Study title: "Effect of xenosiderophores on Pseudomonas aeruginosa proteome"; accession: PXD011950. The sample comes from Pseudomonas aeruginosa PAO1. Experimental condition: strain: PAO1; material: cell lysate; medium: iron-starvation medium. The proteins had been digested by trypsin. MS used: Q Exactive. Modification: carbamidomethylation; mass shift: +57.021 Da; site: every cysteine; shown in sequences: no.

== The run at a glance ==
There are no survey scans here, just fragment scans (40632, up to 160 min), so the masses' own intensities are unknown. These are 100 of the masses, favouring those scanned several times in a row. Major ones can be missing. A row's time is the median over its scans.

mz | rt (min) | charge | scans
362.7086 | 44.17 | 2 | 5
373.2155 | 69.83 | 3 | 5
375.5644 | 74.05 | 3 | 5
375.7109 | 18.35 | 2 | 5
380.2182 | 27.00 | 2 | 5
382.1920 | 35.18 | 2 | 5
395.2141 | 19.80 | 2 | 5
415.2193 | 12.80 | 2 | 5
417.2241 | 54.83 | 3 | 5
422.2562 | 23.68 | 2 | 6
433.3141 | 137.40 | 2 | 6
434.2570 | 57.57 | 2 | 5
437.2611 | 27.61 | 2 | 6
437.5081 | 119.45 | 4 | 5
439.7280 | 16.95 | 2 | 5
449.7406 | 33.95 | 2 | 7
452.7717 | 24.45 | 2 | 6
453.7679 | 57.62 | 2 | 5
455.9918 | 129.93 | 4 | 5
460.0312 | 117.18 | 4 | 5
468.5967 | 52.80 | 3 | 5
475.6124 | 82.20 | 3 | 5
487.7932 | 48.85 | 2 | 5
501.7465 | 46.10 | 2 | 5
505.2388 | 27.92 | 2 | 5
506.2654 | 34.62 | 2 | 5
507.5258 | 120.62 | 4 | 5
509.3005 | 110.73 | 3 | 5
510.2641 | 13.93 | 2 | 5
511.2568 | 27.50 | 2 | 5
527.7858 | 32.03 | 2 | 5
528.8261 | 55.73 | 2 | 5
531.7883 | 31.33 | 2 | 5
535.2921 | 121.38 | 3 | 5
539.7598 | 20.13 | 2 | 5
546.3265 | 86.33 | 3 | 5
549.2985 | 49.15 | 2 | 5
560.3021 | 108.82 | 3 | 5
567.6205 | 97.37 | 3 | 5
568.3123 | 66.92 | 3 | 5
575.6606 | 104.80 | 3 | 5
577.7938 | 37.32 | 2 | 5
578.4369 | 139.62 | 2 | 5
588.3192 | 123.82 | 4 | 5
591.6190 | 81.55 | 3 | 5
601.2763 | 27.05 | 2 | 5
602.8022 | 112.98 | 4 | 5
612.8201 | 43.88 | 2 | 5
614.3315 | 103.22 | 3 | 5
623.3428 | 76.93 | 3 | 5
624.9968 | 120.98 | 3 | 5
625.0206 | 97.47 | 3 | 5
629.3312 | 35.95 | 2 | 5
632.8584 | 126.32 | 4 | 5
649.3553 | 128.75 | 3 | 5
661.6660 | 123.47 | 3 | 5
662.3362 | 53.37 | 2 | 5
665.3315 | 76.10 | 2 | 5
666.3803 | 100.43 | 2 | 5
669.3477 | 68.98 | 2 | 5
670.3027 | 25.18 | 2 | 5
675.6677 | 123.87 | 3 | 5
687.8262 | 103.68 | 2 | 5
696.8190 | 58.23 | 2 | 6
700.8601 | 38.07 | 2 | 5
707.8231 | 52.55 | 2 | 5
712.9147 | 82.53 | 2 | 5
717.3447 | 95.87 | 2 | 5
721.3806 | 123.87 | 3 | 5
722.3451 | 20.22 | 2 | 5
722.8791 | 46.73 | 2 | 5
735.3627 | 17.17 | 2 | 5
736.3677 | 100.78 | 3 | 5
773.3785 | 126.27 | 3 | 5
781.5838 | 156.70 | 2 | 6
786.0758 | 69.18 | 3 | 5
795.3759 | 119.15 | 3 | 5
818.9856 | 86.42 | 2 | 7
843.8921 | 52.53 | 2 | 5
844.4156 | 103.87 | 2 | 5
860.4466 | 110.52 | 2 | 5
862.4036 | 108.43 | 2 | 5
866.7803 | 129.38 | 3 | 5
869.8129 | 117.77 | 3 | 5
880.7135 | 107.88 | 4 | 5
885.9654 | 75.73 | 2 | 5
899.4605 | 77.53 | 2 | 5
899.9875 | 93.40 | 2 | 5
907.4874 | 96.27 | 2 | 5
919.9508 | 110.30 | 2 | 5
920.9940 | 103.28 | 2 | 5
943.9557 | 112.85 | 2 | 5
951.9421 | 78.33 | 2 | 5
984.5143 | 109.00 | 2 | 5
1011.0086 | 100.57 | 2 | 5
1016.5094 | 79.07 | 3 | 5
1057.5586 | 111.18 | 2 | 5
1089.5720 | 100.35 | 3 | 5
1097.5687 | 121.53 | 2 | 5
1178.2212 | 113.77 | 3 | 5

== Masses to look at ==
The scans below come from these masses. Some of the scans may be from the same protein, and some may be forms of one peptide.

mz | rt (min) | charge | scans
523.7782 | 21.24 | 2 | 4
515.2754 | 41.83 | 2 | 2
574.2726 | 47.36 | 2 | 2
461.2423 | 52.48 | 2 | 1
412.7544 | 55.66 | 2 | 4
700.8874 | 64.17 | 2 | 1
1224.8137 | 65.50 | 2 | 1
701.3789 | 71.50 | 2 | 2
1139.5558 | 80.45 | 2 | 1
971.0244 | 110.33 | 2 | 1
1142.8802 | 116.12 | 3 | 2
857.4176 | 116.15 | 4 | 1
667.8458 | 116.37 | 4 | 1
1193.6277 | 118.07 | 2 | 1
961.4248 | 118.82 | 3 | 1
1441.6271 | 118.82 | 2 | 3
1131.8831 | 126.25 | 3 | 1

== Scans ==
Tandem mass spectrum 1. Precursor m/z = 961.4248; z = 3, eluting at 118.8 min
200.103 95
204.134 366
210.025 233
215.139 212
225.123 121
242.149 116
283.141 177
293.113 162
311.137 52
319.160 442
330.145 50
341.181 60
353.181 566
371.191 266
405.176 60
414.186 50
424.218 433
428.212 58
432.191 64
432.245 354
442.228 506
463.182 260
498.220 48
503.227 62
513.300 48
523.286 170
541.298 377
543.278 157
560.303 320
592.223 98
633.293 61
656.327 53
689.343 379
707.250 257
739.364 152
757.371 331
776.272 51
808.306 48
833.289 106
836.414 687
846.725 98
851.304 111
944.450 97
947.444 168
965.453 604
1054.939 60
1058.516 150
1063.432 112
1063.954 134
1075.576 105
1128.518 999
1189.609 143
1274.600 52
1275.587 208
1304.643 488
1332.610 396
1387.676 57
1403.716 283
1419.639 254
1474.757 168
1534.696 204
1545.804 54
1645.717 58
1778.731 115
Peptide matches: {"EIQAVDTPSYDEDSGFYEFEQLDGK": "very high, 99%"}
Protein: Lipoprotein YgdI/YgdR-like SH3-like domain-containing protein (PA3031, G3XCW5)
Peak identities: 200.103 (int. QA), 204.134 (y2), 215.139 (a2), 225.123 (b2-H2O), 242.149 (int. IQ), 283.141 (int. FY-CO), 293.113 (int. YE), 311.137 (int. FY), 319.160 (y3), 353.181 (b3-H2O), 371.191 (b3), 405.176 (int. FEQ), 424.218 (b4-H2O), 432.245 (y4), 442.228 (b4), 463.182 (int. PSYD), 513.300 (a5), 523.286 (b5-H2O), 541.298 (b5), 543.278 (y5-NH3), 560.303 (y5), 592.223 (int. PSYDE), 656.327 (b6), 689.343 (y6), 707.250 (int. PSYDED), 739.364 (b7-H2O), 757.371 (b7), 836.414 (y7), 947.444 (y8-H2O), 965.453 (y8), 1054.939 (y18-NH3++), 1128.518 (y9), 1275.587 (y10), 1332.610 (y11), 1419.639 (y12), 1778.731 (y15)

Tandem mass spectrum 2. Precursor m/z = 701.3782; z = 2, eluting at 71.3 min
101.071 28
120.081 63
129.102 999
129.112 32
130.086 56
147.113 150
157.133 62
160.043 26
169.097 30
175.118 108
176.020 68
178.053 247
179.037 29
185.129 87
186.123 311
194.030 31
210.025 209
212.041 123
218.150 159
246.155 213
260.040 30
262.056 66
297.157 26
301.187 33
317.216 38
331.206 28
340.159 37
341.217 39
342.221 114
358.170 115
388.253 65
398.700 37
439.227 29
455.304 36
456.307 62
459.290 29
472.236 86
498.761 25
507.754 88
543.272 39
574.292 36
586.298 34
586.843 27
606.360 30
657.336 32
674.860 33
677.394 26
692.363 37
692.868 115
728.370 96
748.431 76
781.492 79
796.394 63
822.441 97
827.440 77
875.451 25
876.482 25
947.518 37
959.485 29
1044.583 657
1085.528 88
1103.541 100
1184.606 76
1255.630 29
Peptide matches: {"N(deam)GGKPAQAAFAAVAK": "very high, 98%"}
Protein: Agmatine deiminase (aguA, Q9I6J9)
Peak identities: 101.071 (imm(Q)), 120.081 (imm(F)), 129.102 (y1-H2O), 130.086 (y1-NH3), 147.113 (y1), 218.150 (y2), 297.157 (int. PAQ), 317.216 (y3), 340.159 (b4-H2O), 358.170 (b4), 388.253 (y4), 398.700 (b9++), 439.227 (int. PAQAA), 459.290 (y5), 472.236 (b10++), 507.754 (b11++), 543.272 (b12++), 586.298 (int. PAQAAF), 586.843 (y12++), 606.360 (y6), 677.394 (y7), 692.363 (parent-H2O++), 692.868 (parent-NH3++), 748.431 (y8), 796.394 (b9), 876.482 (y9), 947.518 (y10), 1044.583 (y11), 1085.528 (b12), 1184.606 (b13), 1255.630 (b14)

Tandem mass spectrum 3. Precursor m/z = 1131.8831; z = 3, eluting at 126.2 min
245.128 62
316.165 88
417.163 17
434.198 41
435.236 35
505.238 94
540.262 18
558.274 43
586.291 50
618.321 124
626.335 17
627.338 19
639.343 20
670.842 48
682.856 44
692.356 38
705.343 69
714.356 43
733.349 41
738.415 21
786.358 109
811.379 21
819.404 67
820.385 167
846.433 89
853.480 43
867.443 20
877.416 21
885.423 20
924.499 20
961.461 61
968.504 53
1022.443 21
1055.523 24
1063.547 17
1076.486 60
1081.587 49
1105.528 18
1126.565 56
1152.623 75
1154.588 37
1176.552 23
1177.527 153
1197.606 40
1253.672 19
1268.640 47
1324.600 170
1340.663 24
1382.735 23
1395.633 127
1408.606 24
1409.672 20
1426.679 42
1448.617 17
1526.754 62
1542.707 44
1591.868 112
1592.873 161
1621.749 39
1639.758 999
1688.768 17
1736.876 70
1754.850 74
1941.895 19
Peptide matches: {"IDPQGKVETLATEADSVPFAFTDDLDIASDGR": "very high, 99%"}
Protein: Strictosidine synthase conserved region domain-containing protein (PA1293, Q9I451)
Peak identities: 245.128 (int. PF), 316.165 (int. PFA), 417.163 (int. TEAD), 434.198 (y4), 505.238 (y5), 618.321 (y6), 627.338 (b12++), 639.343 (b6), 682.856 (b13-H2O++), 733.349 (y7), 738.415 (b7), 811.379 (y15-H2O++), 819.404 (b16-H2O++), 820.385 (y15++), 846.433 (y8), 867.443 (b8), 961.461 (y9), 968.504 (b9), 1076.486 (y10), 1081.587 (b10), 1152.623 (b11), 1177.527 (y11), 1253.672 (b12), 1324.600 (y12), 1382.735 (b13), 1395.633 (y13), 1542.707 (y14), 1621.749 (y15-H2O), 1639.758 (y15), 1736.876 (b17-H2O), 1754.850 (b17)

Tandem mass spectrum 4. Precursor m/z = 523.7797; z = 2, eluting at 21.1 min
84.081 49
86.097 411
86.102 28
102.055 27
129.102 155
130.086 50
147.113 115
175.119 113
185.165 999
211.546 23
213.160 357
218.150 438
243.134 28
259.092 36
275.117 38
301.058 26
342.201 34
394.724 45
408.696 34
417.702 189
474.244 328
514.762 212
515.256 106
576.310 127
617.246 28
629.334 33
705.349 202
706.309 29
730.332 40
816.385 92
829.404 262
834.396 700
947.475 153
Peptide matches: {"VLEESRDAK": "very high, 99%"}
Protein: Agmatine deiminase (aguA, Q9I6J9)
Peak identities: 84.081 (imm(K-NH3)), 86.097 (imm(L/I)), 102.055 (imm(E)), 129.102 (y1-H2O), 130.086 (y1-NH3), 147.113 (y1), 185.165 (a2), 213.160 (b2), 218.150 (y2), 243.134 (int. LE), 259.092 (int. EE), 342.201 (b3), 408.696 (y7-H2O++), 417.702 (y7++), 474.244 (y8++), 576.310 (y5), 705.349 (y6), 816.385 (y7-H2O), 829.404 (b7), 834.396 (y7), 947.475 (y8)

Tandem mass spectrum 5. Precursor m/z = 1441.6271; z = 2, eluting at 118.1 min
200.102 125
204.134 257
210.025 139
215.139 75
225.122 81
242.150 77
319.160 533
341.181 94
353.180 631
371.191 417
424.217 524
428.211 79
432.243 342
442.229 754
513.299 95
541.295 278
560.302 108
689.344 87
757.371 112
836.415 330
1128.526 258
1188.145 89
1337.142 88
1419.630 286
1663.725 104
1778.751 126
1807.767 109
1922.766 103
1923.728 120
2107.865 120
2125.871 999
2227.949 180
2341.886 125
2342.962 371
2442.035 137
Same neutral mass as scan 1, in a different charge state. The peaks in common include scan 1's y3, y4, y5, y6, y7, y9, y12 and y15.
Peptide matches: {"EIQAVDTPSYDEDSGFYEFEQLDGK": "very high, 99%"}
Protein: Lipoprotein YgdI/YgdR-like SH3-like domain-containing protein (PA3031, G3XCW5)
Peak identities: 200.102 (int. QA), 204.134 (y2), 215.139 (a2), 225.122 (b2-H2O), 242.150 (int. IQ), 319.160 (y3), 353.180 (b3-H2O), 371.191 (b3), 424.217 (b4-H2O), 432.243 (y4), 442.229 (b4), 513.299 (a5), 541.295 (b5), 560.302 (y5), 689.344 (y6), 757.371 (b7), 836.415 (y7), 1128.526 (y9), 1419.630 (y12), 1663.725 (y14), 1778.751 (y15), 2107.865 (y18-H2O), 2125.871 (y18)

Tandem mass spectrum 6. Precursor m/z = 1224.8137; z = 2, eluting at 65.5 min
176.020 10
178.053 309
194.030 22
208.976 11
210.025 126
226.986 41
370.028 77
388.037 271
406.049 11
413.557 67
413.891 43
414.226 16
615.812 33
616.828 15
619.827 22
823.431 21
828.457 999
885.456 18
Peptide matches: unknown

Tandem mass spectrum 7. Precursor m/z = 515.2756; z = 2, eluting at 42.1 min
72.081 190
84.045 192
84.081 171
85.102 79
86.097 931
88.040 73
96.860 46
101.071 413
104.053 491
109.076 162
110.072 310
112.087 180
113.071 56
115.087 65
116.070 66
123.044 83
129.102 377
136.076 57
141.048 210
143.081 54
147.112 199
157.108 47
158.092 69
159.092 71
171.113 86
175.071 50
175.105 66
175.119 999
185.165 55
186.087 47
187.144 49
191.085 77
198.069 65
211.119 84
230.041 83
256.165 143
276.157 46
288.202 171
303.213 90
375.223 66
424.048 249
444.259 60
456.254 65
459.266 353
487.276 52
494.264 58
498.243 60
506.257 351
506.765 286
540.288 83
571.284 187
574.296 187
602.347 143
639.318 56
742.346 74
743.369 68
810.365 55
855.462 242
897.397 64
Peptide matches: {"ARLDDGNIR": "very high, 98%"}
Protein: Agmatine deiminase (aguA, Q9I6J9)
Peak identities: 86.097 (imm(L/I)), 88.040 (imm(D)), 112.087 (imm(R-NH3)), 157.108 (y1-H2O), 158.092 (y1-NH3), 175.119 (y1), 211.119 (b2-NH3), 288.202 (y2), 456.254 (b4), 459.266 (y4), 506.765 (parent-NH3++), 571.284 (b5), 574.296 (y5), 742.346 (b7)

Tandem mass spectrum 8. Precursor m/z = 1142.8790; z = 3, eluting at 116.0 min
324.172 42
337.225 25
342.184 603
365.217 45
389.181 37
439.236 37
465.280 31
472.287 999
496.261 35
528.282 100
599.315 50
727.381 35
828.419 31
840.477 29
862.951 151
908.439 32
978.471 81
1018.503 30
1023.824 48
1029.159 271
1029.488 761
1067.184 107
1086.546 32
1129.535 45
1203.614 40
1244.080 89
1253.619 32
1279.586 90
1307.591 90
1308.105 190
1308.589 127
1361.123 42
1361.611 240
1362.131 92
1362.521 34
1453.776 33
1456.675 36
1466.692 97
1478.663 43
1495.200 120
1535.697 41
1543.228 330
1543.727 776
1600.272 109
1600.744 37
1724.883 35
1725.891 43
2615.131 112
Peptide matches: {"MPIPGPLYATQEECDGVDIVEGSQPRDPSIR": "high, 90%"}
Protein: Agmatine deiminase (aguA, Q9I6J9)
Peak identities: 324.172 (b3-H2O), 342.184 (b3), 365.217 (int. PIPG), 439.236 (b4), 472.287 (y4), 496.261 (b5), 528.282 (y9++), 599.315 (int. PGPLYA), 727.381 (y13++), 840.477 (y7), 862.951 (y16++), 1029.159 (y28+++), 1029.488 (y28+++ isotope), 1129.535 (y20++), 1244.080 (y22++), 1279.586 (y23++), 1361.123 (y24++), 1453.776 (y13), 1543.228 (y28++), 1543.727 (y28++ isotope), 1724.883 (y16), 1725.891 (y16 isotope)

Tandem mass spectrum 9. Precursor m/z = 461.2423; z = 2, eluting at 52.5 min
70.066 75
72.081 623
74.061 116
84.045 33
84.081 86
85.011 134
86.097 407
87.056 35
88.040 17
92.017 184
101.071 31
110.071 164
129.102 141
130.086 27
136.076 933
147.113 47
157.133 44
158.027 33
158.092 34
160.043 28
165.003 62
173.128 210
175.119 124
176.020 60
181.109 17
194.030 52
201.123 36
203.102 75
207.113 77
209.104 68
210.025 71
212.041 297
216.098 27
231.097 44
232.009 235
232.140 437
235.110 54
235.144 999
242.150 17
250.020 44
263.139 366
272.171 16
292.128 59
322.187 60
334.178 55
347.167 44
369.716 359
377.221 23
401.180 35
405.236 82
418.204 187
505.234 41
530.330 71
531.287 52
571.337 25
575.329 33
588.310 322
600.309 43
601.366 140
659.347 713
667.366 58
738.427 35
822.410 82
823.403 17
Peptide matches: {"VYAGLADGR": "very high, 99%"}
Protein: Strictosidine synthase conserved region domain-containing protein (PA1293, Q9I451)
Peak identities: 72.081 (imm(V)), 86.097 (imm(L/I)), 88.040 (imm(D)), 136.076 (imm(Y)), 158.092 (y1-NH3), 175.119 (y1), 232.140 (y2), 235.144 (a2), 242.150 (int. AGL), 263.139 (b2), 292.128 (int. YAG), 334.178 (b3), 347.167 (y3), 401.180 (y4-NH3), 418.204 (y4), 531.287 (y5), 588.310 (y6), 659.347 (y7), 822.410 (y8)

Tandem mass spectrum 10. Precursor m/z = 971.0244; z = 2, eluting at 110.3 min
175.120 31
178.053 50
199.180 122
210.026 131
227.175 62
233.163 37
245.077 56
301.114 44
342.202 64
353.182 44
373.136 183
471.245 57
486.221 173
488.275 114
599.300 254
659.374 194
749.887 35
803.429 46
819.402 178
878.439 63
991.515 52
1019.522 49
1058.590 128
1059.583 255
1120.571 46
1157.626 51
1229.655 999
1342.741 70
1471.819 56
Peptide matches: {"LIDEQIPLTVCPLSNTK": "very high, 99%"}
Protein: Adenine deaminase (PA0148, Q9I6Y4) (or a close relative)
Peak identities: 199.180 (a2), 227.175 (b2), 245.077 (int. DE), 342.202 (b3), 373.136 (int. DEQ), 471.245 (b4), 486.221 (int. IDEQ), 599.300 (b5), 659.374 (y6), 819.402 (y7), 1019.522 (y9), 1229.655 (y11), 1342.741 (y12)

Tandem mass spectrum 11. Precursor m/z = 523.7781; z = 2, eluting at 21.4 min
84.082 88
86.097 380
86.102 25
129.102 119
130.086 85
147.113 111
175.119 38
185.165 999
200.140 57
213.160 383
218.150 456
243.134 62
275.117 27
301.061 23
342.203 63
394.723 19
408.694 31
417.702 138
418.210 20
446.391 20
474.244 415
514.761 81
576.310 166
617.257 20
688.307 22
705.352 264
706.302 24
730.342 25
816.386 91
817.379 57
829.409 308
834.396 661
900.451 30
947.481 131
Same precursor as scan 4 and at about the same time. The peaks in common include scan 4's y1, y2, y5, y6, y7, y7++, y8 and y8++.
Peptide matches: {"VLEESRDAK": "very high, 99%"}
Protein: Agmatine deiminase (aguA, Q9I6J9)
Peak identities: 84.082 (imm(K-NH3)), 86.097 (imm(L/I)), 129.102 (y1-H2O), 130.086 (y1-NH3), 147.113 (y1), 185.165 (a2), 200.140 (y2-H2O), 213.160 (b2), 218.150 (y2), 243.134 (int. LE), 342.203 (b3), 408.694 (y7-H2O++), 417.702 (y7++), 474.244 (y8++), 576.310 (y5), 705.352 (y6), 816.386 (y7-H2O), 829.409 (b7), 834.396 (y7), 900.451 (b8), 947.481 (y8)

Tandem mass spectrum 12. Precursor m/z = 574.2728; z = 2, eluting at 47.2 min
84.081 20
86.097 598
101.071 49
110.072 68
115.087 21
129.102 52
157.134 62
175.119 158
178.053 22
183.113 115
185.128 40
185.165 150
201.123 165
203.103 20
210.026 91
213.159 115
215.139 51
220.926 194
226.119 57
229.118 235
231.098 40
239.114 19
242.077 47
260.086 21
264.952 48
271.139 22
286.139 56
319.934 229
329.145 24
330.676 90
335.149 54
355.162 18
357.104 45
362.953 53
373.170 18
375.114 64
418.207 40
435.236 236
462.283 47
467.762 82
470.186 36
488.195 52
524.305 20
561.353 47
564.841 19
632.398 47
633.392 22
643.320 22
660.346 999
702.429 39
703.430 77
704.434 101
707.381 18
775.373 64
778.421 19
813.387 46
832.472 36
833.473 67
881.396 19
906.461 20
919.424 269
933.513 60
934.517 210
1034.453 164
Peptide matches: {"LDGSDPQPYR": "very high, 99%"}
Protein: Lipoprotein (PA3674, Q9HXW6)
Peak identities: 86.097 (imm(L/I)), 101.071 (imm(Q)), 175.119 (y1), 201.123 (a2), 226.119 (int. PQ), 229.118 (b2), 242.077 (int. DGS-H2O), 260.086 (int. DGS), 286.139 (b3), 330.676 (y5++), 355.162 (b4-H2O), 373.170 (b4), 375.114 (int. DGSD), 418.207 (y3-NH3), 435.236 (y3), 470.186 (b5-H2O), 488.195 (b5), 643.320 (y5-NH3), 660.346 (y5), 775.373 (y6), 919.424 (y8), 1034.453 (y9)

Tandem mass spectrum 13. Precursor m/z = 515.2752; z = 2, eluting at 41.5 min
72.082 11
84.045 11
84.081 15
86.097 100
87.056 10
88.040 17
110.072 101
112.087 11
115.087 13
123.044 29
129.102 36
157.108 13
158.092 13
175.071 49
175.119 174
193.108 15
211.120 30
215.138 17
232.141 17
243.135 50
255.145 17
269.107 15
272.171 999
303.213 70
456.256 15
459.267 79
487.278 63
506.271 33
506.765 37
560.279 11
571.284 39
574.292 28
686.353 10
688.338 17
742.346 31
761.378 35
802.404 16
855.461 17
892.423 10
The same precursor as scan 7. The peaks in common include scan 7's b4, b5, b7, y1, y4 and y5.
Peptide matches: {"ARLDDGNIR": "very high, 99%"}
Protein: Agmatine deiminase (aguA, Q9I6J9)
Peak identities: 86.097 (imm(L/I)), 87.056 (imm(N)), 88.040 (imm(D)), 112.087 (imm(R-NH3)), 157.108 (y1-H2O), 158.092 (y1-NH3), 175.119 (y1), 211.120 (b2-NH3), 456.256 (b4), 459.267 (y4), 506.271 (parent-H2O++), 506.765 (parent-NH3++), 571.284 (b5), 574.292 (y5), 742.346 (b7), 802.404 (y7)

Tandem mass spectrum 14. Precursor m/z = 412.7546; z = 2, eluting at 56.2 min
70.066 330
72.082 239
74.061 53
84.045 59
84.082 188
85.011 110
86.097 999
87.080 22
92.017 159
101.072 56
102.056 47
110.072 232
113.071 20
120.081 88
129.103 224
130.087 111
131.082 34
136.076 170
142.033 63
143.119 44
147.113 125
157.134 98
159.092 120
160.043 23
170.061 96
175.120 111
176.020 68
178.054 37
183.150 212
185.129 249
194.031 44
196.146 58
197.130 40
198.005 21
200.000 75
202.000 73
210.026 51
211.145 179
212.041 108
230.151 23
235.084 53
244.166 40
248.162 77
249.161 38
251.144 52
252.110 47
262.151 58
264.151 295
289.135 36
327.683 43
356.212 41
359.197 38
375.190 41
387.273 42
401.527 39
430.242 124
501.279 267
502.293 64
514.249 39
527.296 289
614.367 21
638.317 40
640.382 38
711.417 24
Peptide matches: {"IALPPSAR": "moderate, 65%"}
Protein: Lipoprotein (PA3674, Q9HXW6), if the peptide is right
Peak identities: 70.066 (imm(P)), 86.097 (imm(L/I)), 157.134 (a2), 175.120 (y1), 185.129 (b2), 264.151 (y5++), 356.212 (y7++), 430.242 (y4), 527.296 (y5), 640.382 (y6), 711.417 (y7)

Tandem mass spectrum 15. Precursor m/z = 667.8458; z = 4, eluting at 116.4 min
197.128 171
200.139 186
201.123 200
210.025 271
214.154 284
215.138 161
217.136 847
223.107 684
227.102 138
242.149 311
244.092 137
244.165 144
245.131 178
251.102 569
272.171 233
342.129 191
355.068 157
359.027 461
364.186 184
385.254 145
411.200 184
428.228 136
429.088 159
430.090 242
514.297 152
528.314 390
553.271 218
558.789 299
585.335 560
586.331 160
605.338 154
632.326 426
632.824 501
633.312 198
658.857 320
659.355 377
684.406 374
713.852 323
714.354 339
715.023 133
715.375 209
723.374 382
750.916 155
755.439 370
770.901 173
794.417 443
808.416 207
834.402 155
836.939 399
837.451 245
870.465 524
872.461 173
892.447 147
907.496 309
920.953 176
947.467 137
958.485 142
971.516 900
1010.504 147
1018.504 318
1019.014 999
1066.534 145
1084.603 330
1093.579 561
Peptide matches: {"MITSAKPVGDQLYFGSLENDRIGR via the M+1 peak": "low, 60%"}
Protein: Strictosidine synthase conserved region domain-containing protein (PA1293, Q9I451), if the peptide is right
Peak identities: 217.136 (a2), 245.131 (b2), 558.789 (y10++), 632.326 (y11++), 632.824 (y11++ isotope), 713.852 (y12++), 714.354 (y12++ isotope), 808.416 (y22+++), 1018.504 (y18++), 1019.014 (y18++ isotope)

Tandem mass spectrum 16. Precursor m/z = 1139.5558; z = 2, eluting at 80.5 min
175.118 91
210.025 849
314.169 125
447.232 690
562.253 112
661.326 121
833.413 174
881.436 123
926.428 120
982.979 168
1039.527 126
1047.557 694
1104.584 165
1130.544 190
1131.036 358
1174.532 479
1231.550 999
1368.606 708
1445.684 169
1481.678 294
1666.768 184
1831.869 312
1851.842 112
Peptide matches: {"AELLGQGQLHGPEDTAVDSQGR": "very high, 99%"}
Protein: Strictosidine synthase conserved region domain-containing protein (PA1293, Q9I451)
Peak identities: 175.118 (y1), 314.169 (b3), 447.232 (y4), 562.253 (y5), 661.326 (y6), 833.413 (y8), 926.428 (y18++), 982.979 (y19++), 1039.527 (y20++), 1047.557 (b10), 1104.584 (b11), 1130.544 (parent-H2O++), 1131.036 (parent-NH3++), 1174.532 (y11), 1231.550 (y12), 1368.606 (y13), 1445.684 (b14), 1481.678 (y14), 1666.768 (y16), 1831.869 (b18), 1851.842 (y18)

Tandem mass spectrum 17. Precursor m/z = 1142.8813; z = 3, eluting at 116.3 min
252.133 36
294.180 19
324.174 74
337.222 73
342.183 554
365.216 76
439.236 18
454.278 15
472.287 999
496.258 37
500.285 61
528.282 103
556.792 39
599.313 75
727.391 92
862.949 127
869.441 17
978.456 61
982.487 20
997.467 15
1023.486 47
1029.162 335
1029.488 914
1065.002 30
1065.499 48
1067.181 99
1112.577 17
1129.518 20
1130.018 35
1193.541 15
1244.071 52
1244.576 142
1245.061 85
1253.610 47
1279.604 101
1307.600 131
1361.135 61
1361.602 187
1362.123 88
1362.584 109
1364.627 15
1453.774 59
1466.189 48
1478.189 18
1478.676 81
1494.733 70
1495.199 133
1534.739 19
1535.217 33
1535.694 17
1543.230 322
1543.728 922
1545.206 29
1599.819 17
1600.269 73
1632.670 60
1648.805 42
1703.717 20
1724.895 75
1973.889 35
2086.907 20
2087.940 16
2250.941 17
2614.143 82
The same precursor as scan 8 and at about the same time. The peaks in common include scan 8's y13++, y16, y16++, y20++, y22++, y23++, y24++ and y28++.
Peptide matches: {"MPIPGPLYATQEECDGVDIVEGSQPRDPSIR": "very high, 99%"}
Protein: Agmatine deiminase (aguA, Q9I6J9)
Peak identities: 252.133 (int. PGP), 324.174 (b3-H2O), 342.183 (b3), 365.216 (int. PIPG), 439.236 (b4), 454.278 (y4-H2O), 472.287 (y4), 496.258 (b5), 528.282 (y9++), 556.792 (y10++), 727.391 (y13++), 862.949 (y16++), 1065.002 (y19++), 1065.499 (y19++ isotope), 1112.577 (y10), 1129.518 (y20++), 1130.018 (y20++ isotope), 1193.541 (y21++), 1244.071 (y22++), 1244.576 (y22++ isotope), 1279.604 (y23++), 1361.135 (y24++), 1453.774 (y13), 1466.189 (y26++), 1478.189 (b27++), 1543.230 (y28++), 1543.728 (y28++ isotope), 1724.895 (y16)

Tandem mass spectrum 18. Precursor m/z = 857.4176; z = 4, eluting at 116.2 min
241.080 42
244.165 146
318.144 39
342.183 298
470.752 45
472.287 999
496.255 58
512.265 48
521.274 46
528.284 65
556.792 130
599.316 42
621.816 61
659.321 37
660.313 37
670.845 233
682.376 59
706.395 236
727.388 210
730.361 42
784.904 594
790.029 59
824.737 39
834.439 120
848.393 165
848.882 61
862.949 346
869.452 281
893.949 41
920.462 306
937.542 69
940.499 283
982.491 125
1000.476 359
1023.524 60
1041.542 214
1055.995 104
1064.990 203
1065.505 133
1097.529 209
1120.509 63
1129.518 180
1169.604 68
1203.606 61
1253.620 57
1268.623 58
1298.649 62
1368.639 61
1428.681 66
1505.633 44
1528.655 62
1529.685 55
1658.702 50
The same neutral mass as scan 17, in a different charge state and at about the same time. Recurring here: scan 17's b5, y4, y9++, y10++, y13++, y16++, y19++ and y20++.
Peptide matches: {"MPIPGPLYATQEECDGVDIVEGSQPRDPSIR": "moderate, 65%", "PMIPGPLYATQEECDGVDIVEGSQPRDPSIR": "very low, 30%"}
Two adjacent residues could be the other way round.
Protein: Agmatine deiminase (aguA, Q9I6J9), if the peptide is right
Peak identities (top candidate): 342.183 (b3), 472.287 (y4), 496.255 (b5), 528.284 (y9++), 556.792 (y10++), 599.316 (int. PGPLYA), 670.845 (y12++), 706.395 (b7), 727.388 (y13++), 784.904 (y14++), 834.439 (y15++), 862.949 (y16++), 869.452 (b8), 920.462 (y17++), 940.499 (b9), 1000.476 (y18++), 1023.524 (b10-H2O), 1041.542 (b10), 1055.995 (y19-H2O++), 1064.990 (y19++), 1120.509 (y20-H2O++), 1129.518 (y20++), 1169.604 (b11), 1298.649 (b12)

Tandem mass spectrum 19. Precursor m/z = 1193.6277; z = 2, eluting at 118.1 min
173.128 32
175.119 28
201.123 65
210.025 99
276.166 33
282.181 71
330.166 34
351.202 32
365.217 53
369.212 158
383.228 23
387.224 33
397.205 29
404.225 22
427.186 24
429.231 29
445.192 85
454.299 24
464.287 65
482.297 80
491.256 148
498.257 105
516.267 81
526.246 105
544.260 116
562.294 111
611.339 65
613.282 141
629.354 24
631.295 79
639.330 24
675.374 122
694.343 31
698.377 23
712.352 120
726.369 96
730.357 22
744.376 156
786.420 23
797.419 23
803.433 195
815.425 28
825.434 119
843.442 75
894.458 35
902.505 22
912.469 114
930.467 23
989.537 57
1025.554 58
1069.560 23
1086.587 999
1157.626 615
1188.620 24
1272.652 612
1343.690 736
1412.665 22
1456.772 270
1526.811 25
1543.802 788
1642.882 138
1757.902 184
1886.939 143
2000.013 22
Peptide matches: {"LSVSLEDVSLADAPSVQLASQTR": "very high, 99%"}
Protein: Lipoprotein (PA3674, Q9HXW6)
Peak identities: 173.128 (a2), 175.119 (y1), 201.123 (b2), 276.166 (y2), 282.181 (b3-H2O), 330.166 (int. SLE), 369.212 (b4-H2O), 387.224 (b4), 404.225 (y3), 429.231 (int. VSLE), 445.192 (int. SLED), 482.297 (b5-H2O), 491.256 (y4), 562.294 (y5), 611.339 (b6-H2O), 629.354 (b6), 675.374 (y6), 726.369 (b7-H2O), 744.376 (b7), 803.433 (y7), 825.434 (b8-H2O), 843.442 (b8), 902.505 (y8), 912.469 (b9-H2O), 930.467 (b9), 989.537 (y9), 1025.554 (b10-H2O), 1069.560 (y10-NH3), 1086.587 (y10), 1157.626 (y11), 1272.652 (y12), 1343.690 (y13), 1456.772 (y14), 1543.802 (y15), 1642.882 (y16), 1757.902 (y17), 1886.939 (y18), 2000.013 (y19)

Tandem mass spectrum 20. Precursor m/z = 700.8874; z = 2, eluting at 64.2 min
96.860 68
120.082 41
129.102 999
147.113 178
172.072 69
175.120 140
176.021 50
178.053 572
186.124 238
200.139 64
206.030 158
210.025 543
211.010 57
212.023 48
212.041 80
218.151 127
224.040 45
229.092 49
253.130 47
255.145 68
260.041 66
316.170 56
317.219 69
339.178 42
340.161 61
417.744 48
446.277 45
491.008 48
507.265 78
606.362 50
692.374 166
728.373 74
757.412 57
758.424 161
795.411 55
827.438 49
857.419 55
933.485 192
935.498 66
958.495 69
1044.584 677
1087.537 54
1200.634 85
Relative to scan 2, this peptide measures about 0.98 Da lighter. Shared peaks include scan 2's y1, y2, y3, y6 and y11. Moved by the same mass, divided by the ion's charge: that scan's b9 to 795.411, b11++ to 507.265.
Peptide matches: {"NGGKPAQAAFAAVAK": "very high, 99%"}
Protein: Agmatine deiminase (aguA, Q9I6J9)
Peak identities: 120.082 (imm(F)), 129.102 (y1-H2O), 147.113 (y1), 172.072 (b2), 200.139 (y2-H2O), 218.151 (y2), 229.092 (b3), 317.219 (y3), 339.178 (b4-H2O), 340.161 (b4-NH3), 507.265 (b11++), 606.362 (y6), 692.374 (parent-NH3++), 795.411 (b9), 1044.584 (y11)

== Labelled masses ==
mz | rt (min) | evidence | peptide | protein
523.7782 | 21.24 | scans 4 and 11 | VLEESRDAK | aguA
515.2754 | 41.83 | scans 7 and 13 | ARLDDGNIR | aguA
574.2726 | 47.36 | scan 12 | LDGSDPQPYR | Lipoprotein (Q9HXW6)
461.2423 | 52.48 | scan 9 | VYAGLADGR | Strictosidine synthase conserved region domain-containing protein (Q9I451)
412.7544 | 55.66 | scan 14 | IALPPSAR (uncertain) | Lipoprotein (Q9HXW6), if the peptide is right
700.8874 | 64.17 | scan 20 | NGGKPAQAAFAAVAK | aguA
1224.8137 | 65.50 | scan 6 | unknown | -
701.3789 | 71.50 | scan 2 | N(deam)GGKPAQAAFAAVAK | aguA
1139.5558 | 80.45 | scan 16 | AELLGQGQLHGPEDTAVDSQGR | Strictosidine synthase conserved region domain-containing protein (Q9I451)
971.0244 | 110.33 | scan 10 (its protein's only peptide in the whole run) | LIDEQIPLTVCPLSNTK | PA0148 (or a close relative) (rests on one peptide)
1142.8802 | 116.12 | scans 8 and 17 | MPIPGPLYATQEECDGVDIVEGSQPRDPSIR | aguA
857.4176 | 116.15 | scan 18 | MPIPGPLYATQEECDGVDIVEGSQPRDPSIR (uncertain) | aguA, if the peptide is right
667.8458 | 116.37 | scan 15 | MITSAKPVGDQLYFGSLENDRIGR via the M+1 peak (uncertain) | Strictosidine synthase conserved region domain-containing protein (Q9I451), if the peptide is right
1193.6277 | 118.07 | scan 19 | LSVSLEDVSLADAPSVQLASQTR | Lipoprotein (Q9HXW6)
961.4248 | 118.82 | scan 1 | EIQAVDTPSYDEDSGFYEFEQLDGK | Lipoprotein YgdI/YgdR-like SH3-like domain-containing protein (G3XCW5)
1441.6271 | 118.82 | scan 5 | EIQAVDTPSYDEDSGFYEFEQLDGK | Lipoprotein YgdI/YgdR-like SH3-like domain-containing protein (G3XCW5)
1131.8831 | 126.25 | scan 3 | IDPQGKVETLATEADSVPFAFTDDLDIASDGR | Strictosidine synthase conserved region domain-containing protein (Q9I451)

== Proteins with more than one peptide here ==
- Scans 2, 4, 7, 8, 11, 13, 17 and 20: 4 peptides of Agmatine deiminase (aguA, Q9I6J9). These scans cover residues 38-52, 74-82, 252-260 and 269-299 of its 368 residues. Scan 18 may belong here too.
- Scans 3, 9 and 16: 3 peptides of Strictosidine synthase conserved region domain-containing protein (PA1293, Q9I451). These scans cover residues 52-82 and 125-156 of its 353 residues. Scan 15 may belong here too.
- Scans 12 and 19: 2 peptides of Lipoprotein (PA3674, Q9HXW6). These scans cover residues 45-67 and 116-125 of its 132 residues. Scan 14 may belong here too.